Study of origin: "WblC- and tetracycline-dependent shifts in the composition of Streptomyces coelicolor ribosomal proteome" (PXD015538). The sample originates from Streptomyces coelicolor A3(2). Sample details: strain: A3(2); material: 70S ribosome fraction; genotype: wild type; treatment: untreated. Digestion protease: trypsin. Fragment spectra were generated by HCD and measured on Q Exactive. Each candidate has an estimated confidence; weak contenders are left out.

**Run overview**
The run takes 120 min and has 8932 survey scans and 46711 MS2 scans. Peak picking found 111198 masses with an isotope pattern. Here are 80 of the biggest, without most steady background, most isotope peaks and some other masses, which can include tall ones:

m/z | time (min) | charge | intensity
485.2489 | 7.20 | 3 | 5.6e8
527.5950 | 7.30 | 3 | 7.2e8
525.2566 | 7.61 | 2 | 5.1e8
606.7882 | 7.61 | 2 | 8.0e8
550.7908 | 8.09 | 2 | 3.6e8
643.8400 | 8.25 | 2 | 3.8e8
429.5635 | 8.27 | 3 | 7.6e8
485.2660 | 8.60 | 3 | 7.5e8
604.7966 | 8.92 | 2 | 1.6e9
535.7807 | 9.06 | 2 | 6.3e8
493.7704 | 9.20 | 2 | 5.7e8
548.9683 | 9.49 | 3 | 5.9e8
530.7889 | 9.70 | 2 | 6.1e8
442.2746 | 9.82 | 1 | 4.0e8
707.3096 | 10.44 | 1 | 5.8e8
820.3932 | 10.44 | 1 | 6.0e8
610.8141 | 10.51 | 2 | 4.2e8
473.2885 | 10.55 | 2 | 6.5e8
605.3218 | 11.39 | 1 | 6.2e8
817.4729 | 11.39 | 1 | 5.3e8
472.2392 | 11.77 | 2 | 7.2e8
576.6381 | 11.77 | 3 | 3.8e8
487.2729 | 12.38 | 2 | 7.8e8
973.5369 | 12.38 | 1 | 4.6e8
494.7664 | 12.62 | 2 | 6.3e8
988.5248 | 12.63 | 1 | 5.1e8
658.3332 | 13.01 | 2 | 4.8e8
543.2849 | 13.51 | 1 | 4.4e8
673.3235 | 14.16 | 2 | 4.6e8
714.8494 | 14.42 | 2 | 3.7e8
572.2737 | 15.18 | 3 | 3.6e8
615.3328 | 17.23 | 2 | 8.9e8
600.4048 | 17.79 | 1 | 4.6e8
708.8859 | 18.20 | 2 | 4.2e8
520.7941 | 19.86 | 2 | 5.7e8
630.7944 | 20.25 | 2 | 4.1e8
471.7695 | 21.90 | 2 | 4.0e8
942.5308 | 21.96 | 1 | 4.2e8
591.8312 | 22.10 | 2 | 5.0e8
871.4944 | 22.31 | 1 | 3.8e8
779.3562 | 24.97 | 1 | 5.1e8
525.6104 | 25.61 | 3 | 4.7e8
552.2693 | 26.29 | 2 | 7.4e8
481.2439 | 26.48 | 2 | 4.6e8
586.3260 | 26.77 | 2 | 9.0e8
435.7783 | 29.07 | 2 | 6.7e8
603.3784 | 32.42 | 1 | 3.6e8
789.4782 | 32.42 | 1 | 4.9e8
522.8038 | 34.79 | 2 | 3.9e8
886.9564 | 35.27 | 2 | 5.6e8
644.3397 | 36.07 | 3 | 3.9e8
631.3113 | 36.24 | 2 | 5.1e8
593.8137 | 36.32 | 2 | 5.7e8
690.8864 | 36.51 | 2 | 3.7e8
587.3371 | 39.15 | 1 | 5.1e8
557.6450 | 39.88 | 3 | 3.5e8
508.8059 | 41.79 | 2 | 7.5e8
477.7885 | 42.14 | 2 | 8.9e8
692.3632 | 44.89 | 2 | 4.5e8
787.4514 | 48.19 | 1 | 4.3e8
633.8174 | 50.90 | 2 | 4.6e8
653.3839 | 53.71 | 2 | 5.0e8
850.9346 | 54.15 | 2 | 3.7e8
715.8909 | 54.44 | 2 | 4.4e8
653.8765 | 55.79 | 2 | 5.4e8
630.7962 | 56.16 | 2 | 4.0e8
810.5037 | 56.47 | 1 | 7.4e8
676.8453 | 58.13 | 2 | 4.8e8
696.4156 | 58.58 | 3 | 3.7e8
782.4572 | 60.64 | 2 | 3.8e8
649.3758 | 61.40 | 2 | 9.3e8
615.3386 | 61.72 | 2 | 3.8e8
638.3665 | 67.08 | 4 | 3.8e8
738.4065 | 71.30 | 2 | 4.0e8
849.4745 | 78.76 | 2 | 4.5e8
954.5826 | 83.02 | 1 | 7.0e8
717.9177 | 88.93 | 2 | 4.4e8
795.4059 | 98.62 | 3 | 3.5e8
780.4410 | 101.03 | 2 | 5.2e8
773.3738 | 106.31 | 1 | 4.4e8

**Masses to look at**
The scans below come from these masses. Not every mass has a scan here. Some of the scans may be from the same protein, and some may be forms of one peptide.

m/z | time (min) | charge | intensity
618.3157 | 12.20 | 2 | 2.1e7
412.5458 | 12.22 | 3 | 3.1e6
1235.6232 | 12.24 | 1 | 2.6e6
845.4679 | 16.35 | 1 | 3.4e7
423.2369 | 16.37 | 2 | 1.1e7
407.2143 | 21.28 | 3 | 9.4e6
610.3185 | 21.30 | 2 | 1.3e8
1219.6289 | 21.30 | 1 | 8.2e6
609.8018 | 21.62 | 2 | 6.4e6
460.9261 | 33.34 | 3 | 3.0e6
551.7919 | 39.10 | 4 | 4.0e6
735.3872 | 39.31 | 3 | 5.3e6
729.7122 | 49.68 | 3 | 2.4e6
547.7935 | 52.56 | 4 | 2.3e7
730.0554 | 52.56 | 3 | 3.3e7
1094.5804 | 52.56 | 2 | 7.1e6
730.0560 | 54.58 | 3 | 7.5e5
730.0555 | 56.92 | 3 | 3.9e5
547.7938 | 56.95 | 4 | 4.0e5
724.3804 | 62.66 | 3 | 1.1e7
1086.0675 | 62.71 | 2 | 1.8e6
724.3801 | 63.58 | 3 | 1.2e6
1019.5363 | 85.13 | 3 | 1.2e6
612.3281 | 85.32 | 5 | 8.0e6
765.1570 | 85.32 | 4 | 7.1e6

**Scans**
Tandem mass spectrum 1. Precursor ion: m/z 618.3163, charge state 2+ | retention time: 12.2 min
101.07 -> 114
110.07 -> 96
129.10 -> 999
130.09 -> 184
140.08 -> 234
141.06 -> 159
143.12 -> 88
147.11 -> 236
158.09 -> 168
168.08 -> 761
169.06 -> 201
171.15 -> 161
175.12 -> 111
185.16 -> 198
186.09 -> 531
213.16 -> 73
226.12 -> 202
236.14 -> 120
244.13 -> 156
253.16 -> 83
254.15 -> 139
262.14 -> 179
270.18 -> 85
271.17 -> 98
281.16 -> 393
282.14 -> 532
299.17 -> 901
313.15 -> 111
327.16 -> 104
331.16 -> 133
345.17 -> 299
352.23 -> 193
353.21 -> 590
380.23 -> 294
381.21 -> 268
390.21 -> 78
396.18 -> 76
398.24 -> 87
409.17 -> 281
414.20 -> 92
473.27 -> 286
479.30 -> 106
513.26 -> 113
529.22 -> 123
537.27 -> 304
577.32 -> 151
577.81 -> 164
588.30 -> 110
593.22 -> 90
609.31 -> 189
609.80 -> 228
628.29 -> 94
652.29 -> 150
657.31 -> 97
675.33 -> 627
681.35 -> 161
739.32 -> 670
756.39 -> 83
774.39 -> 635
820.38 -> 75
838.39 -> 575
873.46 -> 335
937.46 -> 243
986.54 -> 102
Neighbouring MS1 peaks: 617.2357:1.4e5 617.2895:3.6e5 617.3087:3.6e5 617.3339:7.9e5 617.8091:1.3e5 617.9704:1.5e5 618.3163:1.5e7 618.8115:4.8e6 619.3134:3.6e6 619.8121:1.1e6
Sequences that fit:
- QGLVVSDKM(+15.99)DK [secure, 99%]
Source protein: Small ribosomal subunit protein uS17 (rpsQ, Q9L0D1)
Ion assignments:
y1+ 147.11
y2+ 262.14
y3+ 409.17
y4+ 537.27
y5+ 652.29
y6+ 739.32
y7+ 838.39
y8+ 937.46
b2+ 186.09
b3+ 299.17
b4+ 398.24
y1-H2O+ 129.10
y1-NH3+ 130.09
y2-H2O+ 244.13
y3-CH4SO+ 345.17
y4-CH4SO+ 473.27
y5-CH4SO+ 588.30
y6-CH4SO+ 675.33
y7-CH4SO+ 774.39
y7-H2O+ 820.38
y8-CH4SO+ 873.46
y9-CH4SO+ 986.54
b2-H2O+ 168.08
b2-NH3+ 169.06
b3-H2O+ 281.16
b3-NH3+ 282.14
b4-H2O+ 380.23
b4-NH3+ 381.21
b5-H2O+ 479.30
b7-H2O+ 681.35
a1+ 101.07
a2+ 158.09
a3+ 271.17
precursor-H2O++ 609.31
precursor-NH3++ 609.80
LV-CO internal 185.16
LV internal 213.16
GLV internal 270.18
SDK-H2O internal 313.15
SDK internal 331.16

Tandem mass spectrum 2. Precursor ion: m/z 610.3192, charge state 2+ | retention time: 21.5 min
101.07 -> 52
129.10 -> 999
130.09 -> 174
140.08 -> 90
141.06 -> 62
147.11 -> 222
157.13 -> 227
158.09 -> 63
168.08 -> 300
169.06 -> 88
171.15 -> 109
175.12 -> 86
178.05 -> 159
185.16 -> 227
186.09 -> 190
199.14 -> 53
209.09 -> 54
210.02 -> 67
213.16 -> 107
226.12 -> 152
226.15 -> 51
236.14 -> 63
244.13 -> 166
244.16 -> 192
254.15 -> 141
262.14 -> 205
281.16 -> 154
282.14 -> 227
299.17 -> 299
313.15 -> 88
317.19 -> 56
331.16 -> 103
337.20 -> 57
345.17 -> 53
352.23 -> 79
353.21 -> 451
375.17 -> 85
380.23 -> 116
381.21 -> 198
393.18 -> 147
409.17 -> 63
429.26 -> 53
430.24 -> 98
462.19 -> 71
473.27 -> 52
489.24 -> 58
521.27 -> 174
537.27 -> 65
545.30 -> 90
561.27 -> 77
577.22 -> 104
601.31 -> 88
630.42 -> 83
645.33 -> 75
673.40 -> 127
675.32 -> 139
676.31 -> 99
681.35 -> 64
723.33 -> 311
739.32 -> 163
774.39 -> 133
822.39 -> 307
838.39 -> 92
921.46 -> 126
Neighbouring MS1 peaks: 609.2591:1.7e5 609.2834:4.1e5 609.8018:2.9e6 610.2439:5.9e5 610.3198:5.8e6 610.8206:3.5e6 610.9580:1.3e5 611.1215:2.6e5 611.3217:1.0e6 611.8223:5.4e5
Relative to scan 1, this peptide measures about 15.99 Da lighter. Shared peaks include that scan's b2+, b3+, y1+ and y2+. Shifted by that mass: that scan's y3+ to 393.18, y4+ to 521.27, y6+ to 723.33, y7+ to 822.39, y8+ to 921.46.
Sequences that fit:
- QGLVVSDKMDK [secure, 99%]
Source protein: Small ribosomal subunit protein uS17 (rpsQ, Q9L0D1)
Ion assignments:
y1+ 147.11
y2+ 262.14
y3+ 393.18
y4+ 521.27
y6+ 723.33
y7+ 822.39
y8+ 921.46
b2+ 186.09
b3+ 299.17
b10++ 537.27
y1-H2O+ 129.10
y1-NH3+ 130.09
y2-H2O+ 244.13
y3-H2O+ 375.17
b2-H2O+ 168.08
b2-NH3+ 169.06
b3-H2O+ 281.16
b3-NH3+ 282.14
b4-H2O+ 380.23
b4-NH3+ 381.21
b7-H2O+ 681.35
a1+ 101.07
a2+ 158.09
precursor-H2O++ 601.31
VV-CO internal 171.15
LV-CO internal 185.16
VV internal 199.14
LV internal 213.16
SDK-H2O internal 313.15
SDK internal 331.16

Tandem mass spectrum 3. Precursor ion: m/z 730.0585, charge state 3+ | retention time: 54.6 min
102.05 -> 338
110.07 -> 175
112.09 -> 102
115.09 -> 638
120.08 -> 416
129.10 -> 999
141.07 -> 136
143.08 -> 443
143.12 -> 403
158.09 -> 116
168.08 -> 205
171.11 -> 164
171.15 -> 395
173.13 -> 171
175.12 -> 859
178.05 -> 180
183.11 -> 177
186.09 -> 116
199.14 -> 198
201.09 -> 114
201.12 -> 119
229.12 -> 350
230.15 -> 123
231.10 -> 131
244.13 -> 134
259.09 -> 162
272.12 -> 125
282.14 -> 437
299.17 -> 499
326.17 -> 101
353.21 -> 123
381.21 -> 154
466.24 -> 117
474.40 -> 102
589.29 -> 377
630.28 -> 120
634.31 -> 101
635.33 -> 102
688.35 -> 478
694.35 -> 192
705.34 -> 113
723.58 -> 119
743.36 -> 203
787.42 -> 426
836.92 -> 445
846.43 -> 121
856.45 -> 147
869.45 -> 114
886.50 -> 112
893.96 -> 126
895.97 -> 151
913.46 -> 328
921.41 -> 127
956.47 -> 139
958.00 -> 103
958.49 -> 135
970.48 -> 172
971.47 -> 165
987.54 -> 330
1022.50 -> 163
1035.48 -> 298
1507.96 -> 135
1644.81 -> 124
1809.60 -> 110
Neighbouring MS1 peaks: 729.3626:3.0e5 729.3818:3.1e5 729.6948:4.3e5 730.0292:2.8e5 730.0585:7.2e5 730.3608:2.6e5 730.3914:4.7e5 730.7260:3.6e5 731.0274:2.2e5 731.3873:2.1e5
Sequences that fit:
- QGLVVSDKMDKTVVVAVEDR [secure, 99%]
Source protein: Small ribosomal subunit protein uS17 (rpsQ, Q9L0D1)
Ion assignments:
y1+ 175.12
y5+ 589.29
y6+ 688.35
y7+ 787.42
y8+ 886.50
y9+ 987.54
y15++ 846.43
y16++ 895.97
b2+ 186.09
b3+ 299.17
b9+ 958.49
y8-NH3+ 869.45
b2-H2O+ 168.08
b3-NH3+ 282.14
b4-NH3+ 381.21
a2+ 158.09
imm E 102.05
imm R-NH3 112.09

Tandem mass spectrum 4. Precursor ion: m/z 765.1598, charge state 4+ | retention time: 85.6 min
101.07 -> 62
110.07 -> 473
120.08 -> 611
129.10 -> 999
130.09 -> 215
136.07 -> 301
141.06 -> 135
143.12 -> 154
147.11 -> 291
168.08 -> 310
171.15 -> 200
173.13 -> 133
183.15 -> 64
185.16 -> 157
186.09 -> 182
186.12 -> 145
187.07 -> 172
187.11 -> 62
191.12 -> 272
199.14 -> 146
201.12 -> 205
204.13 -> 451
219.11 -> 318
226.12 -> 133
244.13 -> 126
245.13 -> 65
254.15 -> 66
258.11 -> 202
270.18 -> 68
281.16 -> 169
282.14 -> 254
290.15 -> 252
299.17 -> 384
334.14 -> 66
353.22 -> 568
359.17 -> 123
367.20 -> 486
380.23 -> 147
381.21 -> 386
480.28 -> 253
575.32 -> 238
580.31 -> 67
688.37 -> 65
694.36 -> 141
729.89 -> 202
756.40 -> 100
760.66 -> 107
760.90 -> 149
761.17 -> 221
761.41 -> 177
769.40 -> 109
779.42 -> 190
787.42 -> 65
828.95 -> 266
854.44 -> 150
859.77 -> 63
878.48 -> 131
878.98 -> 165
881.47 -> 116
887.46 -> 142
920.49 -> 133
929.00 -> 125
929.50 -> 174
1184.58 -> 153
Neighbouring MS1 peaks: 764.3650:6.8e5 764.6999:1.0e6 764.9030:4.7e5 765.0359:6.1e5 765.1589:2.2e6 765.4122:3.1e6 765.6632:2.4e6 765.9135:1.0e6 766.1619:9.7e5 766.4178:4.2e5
Compared with scan 2, this peptide measures about 1837.99 Da heavier. Recurring here: that scan's b2+, b3+ and y1+.
Sequences that fit:
- QGLVVSDKMDKTVVVAVEDRVTHALYGK [secure, 99%]
Source protein: Small ribosomal subunit protein uS17 (rpsQ, Q9L0D1)
Ion assignments:
y1+ 147.11
y2+ 204.13
y3+ 367.20
y4+ 480.28
y6+ 688.37
y10++ 580.31
y12++ 694.36
y13++ 729.89
y14++ 779.42
y15++ 828.95
y16++ 878.48
y17++ 929.00
y23+++ 854.44
y24+++ 887.46
y25+++ 920.49
b2+ 186.09
b3+ 299.17
y1-H2O+ 129.10
y1-NH3+ 130.09
y2-H2O+ 186.12
y2-NH3+ 187.11
b2-H2O+ 168.08
b3-H2O+ 281.16
b3-NH3+ 282.14
b4-H2O+ 380.23
b4-NH3+ 381.21
b11-NH3+ 1184.58
a1+ 101.07
precursor-H2O++++ 760.66
precursor-NH3++++ 760.90
VV-CO internal 171.15
TV-CO internal 173.13
VV internal 199.14
TV internal 201.12
DK internal 244.13
GLV internal 270.18
imm H 110.07
imm Y 136.07
y16++ isotope 878.98
y17++ isotope 929.50

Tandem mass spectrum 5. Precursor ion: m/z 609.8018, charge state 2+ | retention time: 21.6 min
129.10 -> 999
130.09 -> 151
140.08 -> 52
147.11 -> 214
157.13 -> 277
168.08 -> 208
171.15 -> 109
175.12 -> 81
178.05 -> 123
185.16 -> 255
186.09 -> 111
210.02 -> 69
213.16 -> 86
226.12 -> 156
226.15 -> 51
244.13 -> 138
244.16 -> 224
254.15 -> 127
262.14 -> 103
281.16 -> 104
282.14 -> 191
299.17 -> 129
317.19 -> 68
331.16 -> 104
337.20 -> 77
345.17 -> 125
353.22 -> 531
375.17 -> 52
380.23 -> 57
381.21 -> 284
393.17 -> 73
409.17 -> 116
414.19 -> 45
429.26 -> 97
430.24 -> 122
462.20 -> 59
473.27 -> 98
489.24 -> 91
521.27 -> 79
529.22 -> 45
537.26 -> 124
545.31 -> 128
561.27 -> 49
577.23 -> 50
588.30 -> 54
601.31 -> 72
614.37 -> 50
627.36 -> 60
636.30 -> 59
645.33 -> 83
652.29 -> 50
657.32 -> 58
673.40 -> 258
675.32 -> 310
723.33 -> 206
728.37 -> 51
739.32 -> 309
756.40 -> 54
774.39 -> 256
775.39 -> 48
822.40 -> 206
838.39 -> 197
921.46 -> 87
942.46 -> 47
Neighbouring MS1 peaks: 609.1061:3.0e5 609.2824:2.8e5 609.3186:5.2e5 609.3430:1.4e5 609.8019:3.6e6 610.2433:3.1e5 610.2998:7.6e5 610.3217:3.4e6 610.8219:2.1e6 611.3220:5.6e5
Against scan 1, this peptide measures about 17.03 Da lighter. Shared peaks include scan 1's y1+, y2+, y3+, y4+, y5+, y6+ and y7+. Shifted by that mass: that scan's b3+ to 282.14, b4+ to 381.21.
Sequences that fit:
- (-17.03)-QGLVVSDKM(+15.99)DK [secure, 99%]
Source protein: Small ribosomal subunit protein uS17 (rpsQ, Q9L0D1)
Ion assignments:
y1+ 147.11
y2+ 262.14
y3+ 409.17
y4+ 537.26
y5+ 652.29
y6+ 739.32
y7+ 838.39
b3+ 282.14
b4+ 381.21
y1-H2O+ 129.10
y1-NH3+ 130.09
y2-H2O+ 244.13
y3-CH4SO+ 345.17
y4-CH4SO+ 473.27
y5-CH4SO+ 588.30
y6-CH4SO+ 675.32
y7-CH4SO+ 774.39
a3+ 254.15
a4+ 353.22
SDK internal 331.16

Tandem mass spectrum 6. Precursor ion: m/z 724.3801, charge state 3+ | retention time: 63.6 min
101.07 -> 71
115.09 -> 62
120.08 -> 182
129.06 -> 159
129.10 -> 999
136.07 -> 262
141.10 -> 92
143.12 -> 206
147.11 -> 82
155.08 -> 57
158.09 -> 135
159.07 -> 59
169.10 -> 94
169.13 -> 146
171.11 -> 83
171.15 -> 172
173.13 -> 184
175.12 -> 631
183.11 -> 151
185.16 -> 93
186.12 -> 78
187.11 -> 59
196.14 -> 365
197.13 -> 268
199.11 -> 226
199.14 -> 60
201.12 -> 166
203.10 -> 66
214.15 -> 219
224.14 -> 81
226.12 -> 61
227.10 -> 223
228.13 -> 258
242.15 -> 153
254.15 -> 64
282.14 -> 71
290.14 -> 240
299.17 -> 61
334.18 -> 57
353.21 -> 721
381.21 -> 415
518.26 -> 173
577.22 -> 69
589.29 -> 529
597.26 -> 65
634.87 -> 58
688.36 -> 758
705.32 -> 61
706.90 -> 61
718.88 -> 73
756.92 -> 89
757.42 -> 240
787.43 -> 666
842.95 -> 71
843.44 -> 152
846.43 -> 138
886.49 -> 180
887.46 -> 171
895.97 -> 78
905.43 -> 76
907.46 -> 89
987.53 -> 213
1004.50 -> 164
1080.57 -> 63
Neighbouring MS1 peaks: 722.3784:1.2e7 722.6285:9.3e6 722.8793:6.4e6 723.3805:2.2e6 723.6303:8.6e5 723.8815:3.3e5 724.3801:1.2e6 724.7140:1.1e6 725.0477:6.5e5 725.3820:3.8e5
Compared with scan 3, this peptide measures about 17.04 Da lighter. The peaks in common include scan 3's y1+, y5+, y6+, y7+, y8+, y9+, y15++ and y16++.
Sequences that fit:
- (-17.03)-QGLVVSDKMDKTVVVAVEDR [secure, 99%]
Source protein: Small ribosomal subunit protein uS17 (rpsQ, Q9L0D1)
Ion assignments:
y1+ 175.12
y2+ 290.14
y4+ 518.26
y5+ 589.29
y6+ 688.36
y7+ 787.43
y8+ 886.49
y9+ 987.53
y15++ 846.43
y16++ 895.97
b3+ 282.14
b4+ 381.21
y1-NH3+ 158.09
y16-NH3++ 887.46
a3+ 254.15
a4+ 353.21
imm Q 101.07

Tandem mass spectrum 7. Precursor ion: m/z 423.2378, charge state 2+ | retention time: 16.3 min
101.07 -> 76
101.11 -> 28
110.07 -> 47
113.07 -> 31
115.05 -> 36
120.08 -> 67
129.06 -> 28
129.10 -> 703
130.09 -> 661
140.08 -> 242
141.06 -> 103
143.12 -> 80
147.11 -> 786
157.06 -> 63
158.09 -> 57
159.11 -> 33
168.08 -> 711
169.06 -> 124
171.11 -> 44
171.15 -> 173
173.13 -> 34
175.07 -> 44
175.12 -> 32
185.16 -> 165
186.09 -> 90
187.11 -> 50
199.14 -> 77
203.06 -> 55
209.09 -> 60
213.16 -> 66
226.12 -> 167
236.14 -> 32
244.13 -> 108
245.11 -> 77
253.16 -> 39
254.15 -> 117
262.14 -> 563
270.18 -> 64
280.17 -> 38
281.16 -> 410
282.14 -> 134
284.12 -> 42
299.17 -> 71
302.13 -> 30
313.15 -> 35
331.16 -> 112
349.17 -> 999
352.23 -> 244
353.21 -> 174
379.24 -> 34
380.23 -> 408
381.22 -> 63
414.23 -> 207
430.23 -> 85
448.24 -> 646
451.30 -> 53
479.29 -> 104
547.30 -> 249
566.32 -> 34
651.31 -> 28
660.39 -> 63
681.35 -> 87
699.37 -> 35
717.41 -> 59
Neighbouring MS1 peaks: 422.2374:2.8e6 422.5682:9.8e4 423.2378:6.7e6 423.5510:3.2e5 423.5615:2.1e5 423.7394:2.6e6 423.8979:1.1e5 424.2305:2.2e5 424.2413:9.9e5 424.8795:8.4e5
Against scan 2, the neutral mass is about 374.16 Da lighter. The peaks in common include that scan's b2+, b3+, y1+ and y2+. Moved by the same mass: scan 2's y6+ to 349.17 (y3+ here), y7+ to 448.24 (y4+ here), y8+ to 547.30 (y5+ here).
Sequences that fit:
- QGLVVSDK [secure, 99%]
Source protein: Small ribosomal subunit protein uS17 (rpsQ, Q9L0D1)
Ion assignments:
y1+ 147.11
y2+ 262.14
y3+ 349.17
y4+ 448.24
y5+ 547.30
y6+ 660.39
y7+ 717.41
b2+ 186.09
b3+ 299.17
b7+ 699.37
y1-H2O+ 129.10
y1-NH3+ 130.09
y2-H2O+ 244.13
y2-NH3+ 245.11
y3-H2O+ 331.16
y4-H2O+ 430.23
b2-H2O+ 168.08
b2-NH3+ 169.06
b3-H2O+ 281.16
b3-NH3+ 282.14
b4-H2O+ 380.23
b5-H2O+ 479.29
b6-H2O+ 566.32
b7-H2O+ 681.35
a1+ 101.07
a2+ 158.09
precursor-H2O++ 414.23
GL-CO internal 143.12
VS-CO internal 159.11
GL internal 171.11
VV-CO internal 171.15
SD-CO internal 175.07
LV-CO internal 185.16
VS internal 187.11
VV internal 199.14
SD internal 203.06
LV internal 213.16
GLV internal 270.18
VSD-H2O internal 284.12
VSD internal 302.13
imm K 101.11

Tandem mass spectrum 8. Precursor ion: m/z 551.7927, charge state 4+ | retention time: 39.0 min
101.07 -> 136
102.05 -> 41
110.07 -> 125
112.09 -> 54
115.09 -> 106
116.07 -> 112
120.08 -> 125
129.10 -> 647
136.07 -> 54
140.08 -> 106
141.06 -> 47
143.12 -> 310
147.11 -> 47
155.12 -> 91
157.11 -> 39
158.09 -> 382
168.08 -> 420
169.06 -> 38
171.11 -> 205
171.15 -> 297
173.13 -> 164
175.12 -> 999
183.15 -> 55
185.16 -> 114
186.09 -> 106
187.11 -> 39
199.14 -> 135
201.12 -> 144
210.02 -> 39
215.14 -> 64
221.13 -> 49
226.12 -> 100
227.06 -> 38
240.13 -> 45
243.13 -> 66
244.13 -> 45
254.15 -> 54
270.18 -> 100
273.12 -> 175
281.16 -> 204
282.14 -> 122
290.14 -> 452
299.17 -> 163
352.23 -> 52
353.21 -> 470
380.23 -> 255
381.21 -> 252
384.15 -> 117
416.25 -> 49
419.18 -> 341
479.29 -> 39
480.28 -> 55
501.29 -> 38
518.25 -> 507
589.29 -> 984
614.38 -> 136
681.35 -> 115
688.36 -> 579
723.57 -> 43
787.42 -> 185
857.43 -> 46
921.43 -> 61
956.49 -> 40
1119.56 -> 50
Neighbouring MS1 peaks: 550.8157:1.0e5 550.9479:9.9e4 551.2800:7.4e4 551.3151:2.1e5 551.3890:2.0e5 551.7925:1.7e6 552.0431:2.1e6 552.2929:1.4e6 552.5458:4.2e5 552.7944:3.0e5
Against scan 3, this peptide measures about 15.99 Da heavier. Shared peaks include scan 3's b2+, b3+, y1+, y5+, y6+ and y7+.
Sequences that fit:
- QGLVVSDKM(+15.99)DKTVVVAVEDR [probable, 90%]
Source protein: Small ribosomal subunit protein uS17 (rpsQ, Q9L0D1)
Ion assignments:
y1+ 175.12
y2+ 290.14
y3+ 419.18
y4+ 518.25
y5+ 589.29
y6+ 688.36
y7+ 787.42
b2+ 186.09
b3+ 299.17
y1-H2O+ 157.11
y2-NH3+ 273.12
b2-H2O+ 168.08
b2-NH3+ 169.06
b3-H2O+ 281.16
b3-NH3+ 282.14
b4-H2O+ 380.23
b4-NH3+ 381.21
b5-H2O+ 479.29
b5-NH3+ 480.28
b7-H2O+ 681.35
a1+ 101.07
a2+ 158.09
GL-CO internal 143.12
GL internal 171.11
VV-CO internal 171.15
TV-CO internal 173.13
VS internal 187.11
VV internal 199.14
TV internal 201.12
DK internal 244.13
GLV internal 270.18
imm E 102.05
imm R-NH3 112.09

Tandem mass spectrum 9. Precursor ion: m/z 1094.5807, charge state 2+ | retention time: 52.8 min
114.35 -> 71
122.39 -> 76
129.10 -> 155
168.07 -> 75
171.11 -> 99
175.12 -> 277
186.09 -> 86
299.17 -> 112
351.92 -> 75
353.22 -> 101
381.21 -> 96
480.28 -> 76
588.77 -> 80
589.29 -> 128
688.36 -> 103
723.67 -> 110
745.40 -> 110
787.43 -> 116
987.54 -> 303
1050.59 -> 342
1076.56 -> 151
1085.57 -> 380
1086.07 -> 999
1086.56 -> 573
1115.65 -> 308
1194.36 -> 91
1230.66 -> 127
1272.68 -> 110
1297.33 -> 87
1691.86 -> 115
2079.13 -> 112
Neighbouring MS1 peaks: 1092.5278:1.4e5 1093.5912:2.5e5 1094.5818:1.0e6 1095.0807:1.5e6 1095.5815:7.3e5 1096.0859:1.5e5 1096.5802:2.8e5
Same neutral mass as scan 3, in a different charge state, but 2 min earlier. Recurring here: that scan's b2+, b3+, y1+, y5+, y6+, y7+ and y9+.
Sequences that fit:
- QGLVVSDKMDKTVVVAVEDR [secure, 99%]
Source protein: Small ribosomal subunit protein uS17 (rpsQ, Q9L0D1)
Ion assignments:
y1+ 175.12
y5+ 589.29
y6+ 688.36
y7+ 787.43
y9+ 987.54
y10+ 1115.65
y11+ 1230.66
y13++ 745.40
y15+ 1691.86
b2+ 186.09
b3+ 299.17
b2-H2O+ 168.07
b4-NH3+ 381.21
b5-NH3+ 480.28
precursor-NH3++ 1086.07
GL internal 171.11

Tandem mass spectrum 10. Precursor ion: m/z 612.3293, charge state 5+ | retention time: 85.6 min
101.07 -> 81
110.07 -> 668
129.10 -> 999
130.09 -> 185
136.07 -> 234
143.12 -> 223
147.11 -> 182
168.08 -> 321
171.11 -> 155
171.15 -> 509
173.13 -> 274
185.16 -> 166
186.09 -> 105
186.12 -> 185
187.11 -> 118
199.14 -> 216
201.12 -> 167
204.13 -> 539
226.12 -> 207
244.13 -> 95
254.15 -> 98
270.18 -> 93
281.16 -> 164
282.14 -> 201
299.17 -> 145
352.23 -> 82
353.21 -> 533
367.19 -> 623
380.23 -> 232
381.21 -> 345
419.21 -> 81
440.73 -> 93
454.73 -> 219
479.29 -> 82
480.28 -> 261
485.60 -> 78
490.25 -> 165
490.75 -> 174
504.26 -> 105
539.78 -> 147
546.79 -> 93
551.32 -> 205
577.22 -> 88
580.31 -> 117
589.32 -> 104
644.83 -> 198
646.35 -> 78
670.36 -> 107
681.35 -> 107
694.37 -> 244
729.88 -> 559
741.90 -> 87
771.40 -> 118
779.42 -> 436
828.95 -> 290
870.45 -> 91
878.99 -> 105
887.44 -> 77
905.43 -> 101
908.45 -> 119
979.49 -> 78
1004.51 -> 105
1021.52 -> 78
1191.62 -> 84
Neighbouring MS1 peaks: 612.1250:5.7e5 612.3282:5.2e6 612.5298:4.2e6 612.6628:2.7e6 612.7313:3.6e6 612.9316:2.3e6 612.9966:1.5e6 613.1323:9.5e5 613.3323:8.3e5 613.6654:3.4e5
The same neutral mass as scan 4, at another charge and at about the same time. Recurring here: that scan's y2+, y3+, y4+, y10++, y12++, y13++, y14++ and y15++.
Sequences that fit:
- QGLVVSDKMDKTVVVAVEDRVTHALYGK [probable, 90%]
Source protein: Small ribosomal subunit protein uS17 (rpsQ, Q9L0D1)
Ion assignments:
y1+ 147.11
y2+ 204.13
y3+ 367.19
y4+ 480.28
y5+ 551.32
y10++ 580.31
y11++ 644.83
y12++ 694.37
y13++ 729.88
y14++ 779.42
y15++ 828.95
b2+ 186.09
b3+ 299.17
y1-H2O+ 129.10
y1-NH3+ 130.09
y2-H2O+ 186.12
y2-NH3+ 187.11
b2-H2O+ 168.08
b3-H2O+ 281.16
b3-NH3+ 282.14
b4-H2O+ 380.23
b4-NH3+ 381.21
b5-H2O+ 479.29
b7-H2O+ 681.35
b14-H2O++ 741.90
a1+ 101.07
GL-CO internal 143.12
GL internal 171.11
VV-CO internal 171.15
TV-CO internal 173.13
VV internal 199.14
TV internal 201.12
DK internal 244.13
GLV internal 270.18
imm H 110.07
imm Y 136.07

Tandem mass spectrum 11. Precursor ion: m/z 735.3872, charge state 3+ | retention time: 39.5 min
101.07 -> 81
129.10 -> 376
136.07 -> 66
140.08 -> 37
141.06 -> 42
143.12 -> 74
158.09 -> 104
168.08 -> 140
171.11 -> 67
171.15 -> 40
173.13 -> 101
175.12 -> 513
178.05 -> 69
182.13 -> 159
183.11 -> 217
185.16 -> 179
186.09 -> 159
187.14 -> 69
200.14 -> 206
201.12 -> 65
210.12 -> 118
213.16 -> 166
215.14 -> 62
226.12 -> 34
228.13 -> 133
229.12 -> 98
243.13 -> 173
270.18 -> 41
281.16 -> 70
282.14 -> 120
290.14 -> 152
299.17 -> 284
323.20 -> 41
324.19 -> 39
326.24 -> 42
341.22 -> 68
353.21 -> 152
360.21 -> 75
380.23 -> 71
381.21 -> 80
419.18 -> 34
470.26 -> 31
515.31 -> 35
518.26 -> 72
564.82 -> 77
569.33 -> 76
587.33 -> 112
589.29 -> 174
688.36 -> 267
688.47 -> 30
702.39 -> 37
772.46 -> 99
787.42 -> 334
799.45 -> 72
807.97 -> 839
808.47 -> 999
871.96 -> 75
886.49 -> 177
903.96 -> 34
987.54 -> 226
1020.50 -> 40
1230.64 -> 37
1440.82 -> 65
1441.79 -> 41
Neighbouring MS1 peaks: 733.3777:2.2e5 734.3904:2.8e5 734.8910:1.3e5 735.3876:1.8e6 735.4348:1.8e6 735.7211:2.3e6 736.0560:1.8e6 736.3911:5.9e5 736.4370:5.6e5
Same neutral mass as scan 8, in a different charge state and at about the same time. Shared peaks include that scan's b3+, y1+, y2+, y3+, y4+, y5+, y6+ and y7+.
Sequences that fit:
- QGLVVSDKM(+15.99)DKTVVVAVEDR [secure, 99%]
Source protein: Small ribosomal subunit protein uS17 (rpsQ, Q9L0D1)
Ion assignments:
y1+ 175.12
y2+ 290.14
y3+ 419.18
y4+ 518.26
y5+ 589.29
y6+ 688.36
y7+ 787.42
y8+ 886.49
y9+ 987.54
y16++ 903.96
b2+ 186.09
b3+ 299.17
y13-CH4SO+ 1441.79
y16-CH4SO++ 871.96
b2-H2O+ 168.08
b3-H2O+ 281.16
b3-NH3+ 282.14
b4-H2O+ 380.23
b4-NH3+ 381.21
a1+ 101.07
a2+ 158.09
GLV internal 270.18

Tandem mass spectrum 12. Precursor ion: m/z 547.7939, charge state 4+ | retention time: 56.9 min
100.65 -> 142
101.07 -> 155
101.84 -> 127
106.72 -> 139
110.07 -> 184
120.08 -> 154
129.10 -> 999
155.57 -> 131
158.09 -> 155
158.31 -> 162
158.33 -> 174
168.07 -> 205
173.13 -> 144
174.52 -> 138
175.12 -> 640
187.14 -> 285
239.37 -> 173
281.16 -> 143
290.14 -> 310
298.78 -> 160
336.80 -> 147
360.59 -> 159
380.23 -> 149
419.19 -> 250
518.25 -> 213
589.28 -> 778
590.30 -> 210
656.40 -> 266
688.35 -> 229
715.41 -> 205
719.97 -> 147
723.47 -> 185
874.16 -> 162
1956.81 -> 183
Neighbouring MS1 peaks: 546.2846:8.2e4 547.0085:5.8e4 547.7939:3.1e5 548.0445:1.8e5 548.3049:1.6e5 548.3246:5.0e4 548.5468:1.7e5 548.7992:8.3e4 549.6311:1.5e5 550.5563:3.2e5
The same neutral mass as scan 9, at another charge, but 4 min later. The peaks in common include that scan's y1+, y5+ and y6+.
Sequences that fit:
- QGLVVSDKMDKTVVVAVEDR [probable, 90%]
Source protein: Small ribosomal subunit protein uS17 (rpsQ, Q9L0D1)
Ion assignments:
y1+ 175.12
y2+ 290.14
y3+ 419.19
y4+ 518.25
y5+ 589.28
y6+ 688.35
b2-H2O+ 168.07
b3-H2O+ 281.16
b4-H2O+ 380.23
a1+ 101.07
a2+ 158.09

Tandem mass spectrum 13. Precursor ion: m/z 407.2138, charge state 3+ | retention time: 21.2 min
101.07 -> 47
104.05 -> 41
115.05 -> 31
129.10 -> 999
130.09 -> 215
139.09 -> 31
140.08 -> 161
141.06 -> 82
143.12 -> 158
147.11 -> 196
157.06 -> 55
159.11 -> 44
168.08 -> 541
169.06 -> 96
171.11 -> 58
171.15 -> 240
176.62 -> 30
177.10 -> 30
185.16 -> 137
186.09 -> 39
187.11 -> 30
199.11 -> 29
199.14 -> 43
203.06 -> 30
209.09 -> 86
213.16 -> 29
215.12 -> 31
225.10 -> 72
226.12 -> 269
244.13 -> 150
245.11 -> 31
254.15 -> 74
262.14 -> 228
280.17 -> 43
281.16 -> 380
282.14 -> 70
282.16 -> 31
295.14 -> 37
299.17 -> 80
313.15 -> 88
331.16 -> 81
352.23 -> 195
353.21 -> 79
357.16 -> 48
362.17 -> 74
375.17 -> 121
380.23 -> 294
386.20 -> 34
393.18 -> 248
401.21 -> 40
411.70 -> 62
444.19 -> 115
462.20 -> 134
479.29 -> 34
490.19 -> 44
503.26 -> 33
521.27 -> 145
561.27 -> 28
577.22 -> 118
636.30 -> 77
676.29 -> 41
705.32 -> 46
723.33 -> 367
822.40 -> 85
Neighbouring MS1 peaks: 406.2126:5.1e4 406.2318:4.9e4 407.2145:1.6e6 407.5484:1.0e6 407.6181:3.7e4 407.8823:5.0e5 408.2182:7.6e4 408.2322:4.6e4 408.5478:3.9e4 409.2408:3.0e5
The same neutral mass as scan 2, at another charge and at about the same time. Shared peaks include that scan's b2+, b3+, y1+, y2+, y3+, y4+, y6+ and y7+.
Sequences that fit:
- QGLVVSDKMDK [secure, 99%]
Source protein: Small ribosomal subunit protein uS17 (rpsQ, Q9L0D1)
Ion assignments:
y1+ 147.11
y2+ 262.14
y3+ 393.18
y4+ 521.27
y5+ 636.30
y6+ 723.33
y6++ 362.17
y7+ 822.40
y7++ 411.70
b2+ 186.09
b3+ 299.17
y1-H2O+ 129.10
y1-NH3+ 130.09
y2-H2O+ 244.13
y2-NH3+ 245.11
y3-H2O+ 375.17
y4-H2O+ 503.26
y6-H2O+ 705.32
b2-H2O+ 168.08
b2-NH3+ 169.06
b3-H2O+ 281.16
b3-NH3+ 282.14
b4-H2O+ 380.23
b5-H2O+ 479.29
a1+ 101.07
precursor-H2O+++ 401.21
GL-CO internal 143.12
VS-CO internal 159.11
GL internal 171.11
VV-CO internal 171.15
LV-CO internal 185.16
VS internal 187.11
VV internal 199.14
SD internal 203.06
LV internal 213.16
SDK-H2O internal 313.15
SDK internal 331.16
SDKM internal 462.20
DKMD internal 490.19
imm M 104.05

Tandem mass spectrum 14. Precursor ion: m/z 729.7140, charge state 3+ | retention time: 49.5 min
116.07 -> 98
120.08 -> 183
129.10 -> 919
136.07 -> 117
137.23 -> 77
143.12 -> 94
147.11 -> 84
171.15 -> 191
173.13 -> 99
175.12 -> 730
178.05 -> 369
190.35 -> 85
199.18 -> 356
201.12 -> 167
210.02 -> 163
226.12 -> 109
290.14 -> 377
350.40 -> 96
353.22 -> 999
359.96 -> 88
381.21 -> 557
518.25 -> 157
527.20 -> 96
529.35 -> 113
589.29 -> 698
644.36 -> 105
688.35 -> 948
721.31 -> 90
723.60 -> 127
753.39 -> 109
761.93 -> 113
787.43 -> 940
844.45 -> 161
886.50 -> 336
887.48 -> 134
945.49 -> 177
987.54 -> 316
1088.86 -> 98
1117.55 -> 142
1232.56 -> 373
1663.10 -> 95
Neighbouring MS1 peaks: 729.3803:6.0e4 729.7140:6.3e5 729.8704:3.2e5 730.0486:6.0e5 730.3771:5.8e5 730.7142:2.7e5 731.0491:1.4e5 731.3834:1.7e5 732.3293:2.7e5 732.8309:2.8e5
Against scan 6, the neutral mass is about 16.00 Da heavier. The peaks in common include that scan's y1+, y2+, y4+, y5+, y6+, y7+, y8+ and y9+.
Sequences that fit:
- (-17.03)-QGLVVSDKM(+15.99)DKTVVVAVEDR [probable, 90%]
Source protein: Small ribosomal subunit protein uS17 (rpsQ, Q9L0D1)
Ion assignments:
y1+ 175.12
y2+ 290.14
y4+ 518.25
y5+ 589.29
y6+ 688.35
y7+ 787.43
y8+ 886.50
y9+ 987.54
y13++ 753.39
b4+ 381.21
a4+ 353.22
TV-CO internal 173.13
TV internal 201.12

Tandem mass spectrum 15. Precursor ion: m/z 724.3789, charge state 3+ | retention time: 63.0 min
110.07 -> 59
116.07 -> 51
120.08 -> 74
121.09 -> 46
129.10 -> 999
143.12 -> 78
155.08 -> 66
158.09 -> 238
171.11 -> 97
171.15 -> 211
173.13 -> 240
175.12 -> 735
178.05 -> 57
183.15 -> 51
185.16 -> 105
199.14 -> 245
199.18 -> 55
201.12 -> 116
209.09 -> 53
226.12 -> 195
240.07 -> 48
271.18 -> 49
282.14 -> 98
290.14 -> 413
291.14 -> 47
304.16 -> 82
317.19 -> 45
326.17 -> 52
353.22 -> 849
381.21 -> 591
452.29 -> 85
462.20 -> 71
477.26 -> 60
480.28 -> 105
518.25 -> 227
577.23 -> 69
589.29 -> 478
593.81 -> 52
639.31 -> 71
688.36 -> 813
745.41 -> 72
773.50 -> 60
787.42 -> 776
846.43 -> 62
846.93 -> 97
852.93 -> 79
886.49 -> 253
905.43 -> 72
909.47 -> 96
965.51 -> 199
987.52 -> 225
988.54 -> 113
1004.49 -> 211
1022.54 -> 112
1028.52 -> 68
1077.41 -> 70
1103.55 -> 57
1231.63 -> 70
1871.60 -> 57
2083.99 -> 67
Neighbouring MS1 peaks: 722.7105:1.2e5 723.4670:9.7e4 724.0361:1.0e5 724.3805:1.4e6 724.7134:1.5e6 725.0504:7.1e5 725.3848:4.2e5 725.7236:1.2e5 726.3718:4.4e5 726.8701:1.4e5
The same precursor as scan 6. The peaks in common include scan 6's y1+, y2+, y4+, y5+, y6+, y7+, y8+ and y15++.
Sequences that fit:
- (-17.03)-QGLVVSDKMDKTVVVAVEDR [secure, 99%]
Source protein: Small ribosomal subunit protein uS17 (rpsQ, Q9L0D1)
Ion assignments:
y1+ 175.12
y2+ 290.14
y4+ 518.25
y5+ 589.29
y6+ 688.36
y7+ 787.42
y8+ 886.49
y13++ 745.41
y15++ 846.43
b3+ 282.14
b4+ 381.21
b5+ 480.28
y1-NH3+ 158.09
a4+ 353.22
a5+ 452.29
GL-CO internal 143.12
GL internal 171.11
VV-CO internal 171.15
TV-CO internal 173.13
VV internal 199.14
TV internal 201.12
SDKM internal 462.20
y15++ isotope 846.93

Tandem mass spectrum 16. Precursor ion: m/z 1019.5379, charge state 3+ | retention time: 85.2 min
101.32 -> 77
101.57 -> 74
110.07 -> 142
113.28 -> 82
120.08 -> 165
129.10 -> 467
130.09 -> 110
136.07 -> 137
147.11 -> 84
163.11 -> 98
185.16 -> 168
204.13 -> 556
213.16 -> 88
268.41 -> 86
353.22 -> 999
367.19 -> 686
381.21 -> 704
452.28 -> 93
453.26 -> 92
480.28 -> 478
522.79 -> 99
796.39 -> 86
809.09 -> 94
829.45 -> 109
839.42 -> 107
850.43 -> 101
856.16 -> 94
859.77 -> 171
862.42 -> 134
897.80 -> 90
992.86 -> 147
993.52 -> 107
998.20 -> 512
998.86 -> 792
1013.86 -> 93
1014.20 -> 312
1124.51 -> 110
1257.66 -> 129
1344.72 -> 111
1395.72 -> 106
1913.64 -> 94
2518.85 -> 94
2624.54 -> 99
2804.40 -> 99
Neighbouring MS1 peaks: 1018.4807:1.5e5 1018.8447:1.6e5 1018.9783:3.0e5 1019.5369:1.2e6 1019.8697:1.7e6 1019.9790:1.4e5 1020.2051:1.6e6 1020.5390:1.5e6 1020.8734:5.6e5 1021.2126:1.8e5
Against scan 4, the neutral mass is about 1.02 Da lighter. Recurring here: that scan's y1+, y2+ and y3+.
Sequences that fit:
- (-17.03)-QGLVVSDKM(+15.99)DKTVVVAVEDRVTHALYGK [uncertain, 60%]
- none of these [uncertain, 40%]
Source protein: Small ribosomal subunit protein uS17 (rpsQ, Q9L0D1), if the peptide is right
Ion assignments:
y1+ 147.11
y2+ 204.13
y3+ 367.19
y9++ 522.79
b4+ 381.21
b5+ 480.28
y1-H2O+ 129.10
y1-NH3+ 130.09
a4+ 353.22
precursor-CH4SO+++ 998.20
precursor-NH3+++ 1013.86
imm H 110.07
imm Y 136.07
precursor-NH3+++ isotope 1014.20

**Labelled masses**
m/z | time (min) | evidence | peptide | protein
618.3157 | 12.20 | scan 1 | QGLVVSDKM(+15.99)DK | rpsQ
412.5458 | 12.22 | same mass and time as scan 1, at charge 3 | QGLVVSDKM(+15.99)DK | rpsQ
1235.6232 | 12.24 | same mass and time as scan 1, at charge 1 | QGLVVSDKM(+15.99)DK | rpsQ
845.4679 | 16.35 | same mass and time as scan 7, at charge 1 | QGLVVSDK | rpsQ
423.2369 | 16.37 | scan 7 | QGLVVSDK | rpsQ
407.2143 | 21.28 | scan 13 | QGLVVSDKMDK | rpsQ
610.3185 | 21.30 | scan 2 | QGLVVSDKMDK | rpsQ
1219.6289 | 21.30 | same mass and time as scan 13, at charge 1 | QGLVVSDKMDK | rpsQ
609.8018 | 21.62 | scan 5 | (-17.03)-QGLVVSDKM(+15.99)DK | rpsQ
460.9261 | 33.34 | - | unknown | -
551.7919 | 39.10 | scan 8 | QGLVVSDKM(+15.99)DKTVVVAVEDR | rpsQ
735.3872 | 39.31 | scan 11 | QGLVVSDKM(+15.99)DKTVVVAVEDR | rpsQ
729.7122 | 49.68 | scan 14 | (-17.03)-QGLVVSDKM(+15.99)DKTVVVAVEDR | rpsQ
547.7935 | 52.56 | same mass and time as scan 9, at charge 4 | QGLVVSDKMDKTVVVAVEDR | rpsQ
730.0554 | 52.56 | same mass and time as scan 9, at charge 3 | QGLVVSDKMDKTVVVAVEDR | rpsQ
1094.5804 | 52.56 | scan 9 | QGLVVSDKMDKTVVVAVEDR | rpsQ
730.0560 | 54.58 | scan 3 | QGLVVSDKMDKTVVVAVEDR | rpsQ
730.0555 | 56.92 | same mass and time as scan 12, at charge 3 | QGLVVSDKMDKTVVVAVEDR | rpsQ
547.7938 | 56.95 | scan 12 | QGLVVSDKMDKTVVVAVEDR | rpsQ
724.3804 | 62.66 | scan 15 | (-17.03)-QGLVVSDKMDKTVVVAVEDR | rpsQ
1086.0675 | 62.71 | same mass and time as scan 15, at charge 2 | (-17.03)-QGLVVSDKMDKTVVVAVEDR | rpsQ
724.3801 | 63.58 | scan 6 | (-17.03)-QGLVVSDKMDKTVVVAVEDR | rpsQ
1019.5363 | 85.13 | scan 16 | (-17.03)-QGLVVSDKM(+15.99)DKTVVVAVEDRVTHALYGK (uncertain) | rpsQ, if the peptide is right
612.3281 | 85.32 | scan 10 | QGLVVSDKMDKTVVVAVEDRVTHALYGK | rpsQ
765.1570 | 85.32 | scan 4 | QGLVVSDKMDKTVVVAVEDRVTHALYGK | rpsQ

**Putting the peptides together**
- Scans 1, 2, 3, 4, 5, 6, 7, 8, 9, 10, 11, 12, 13, 14 and 15: 4 peptides of Small ribosomal subunit protein uS17 (rpsQ, Q9L0D1). These scans cover residues 21-48 of its 95 residues. Scan 16 may belong here too.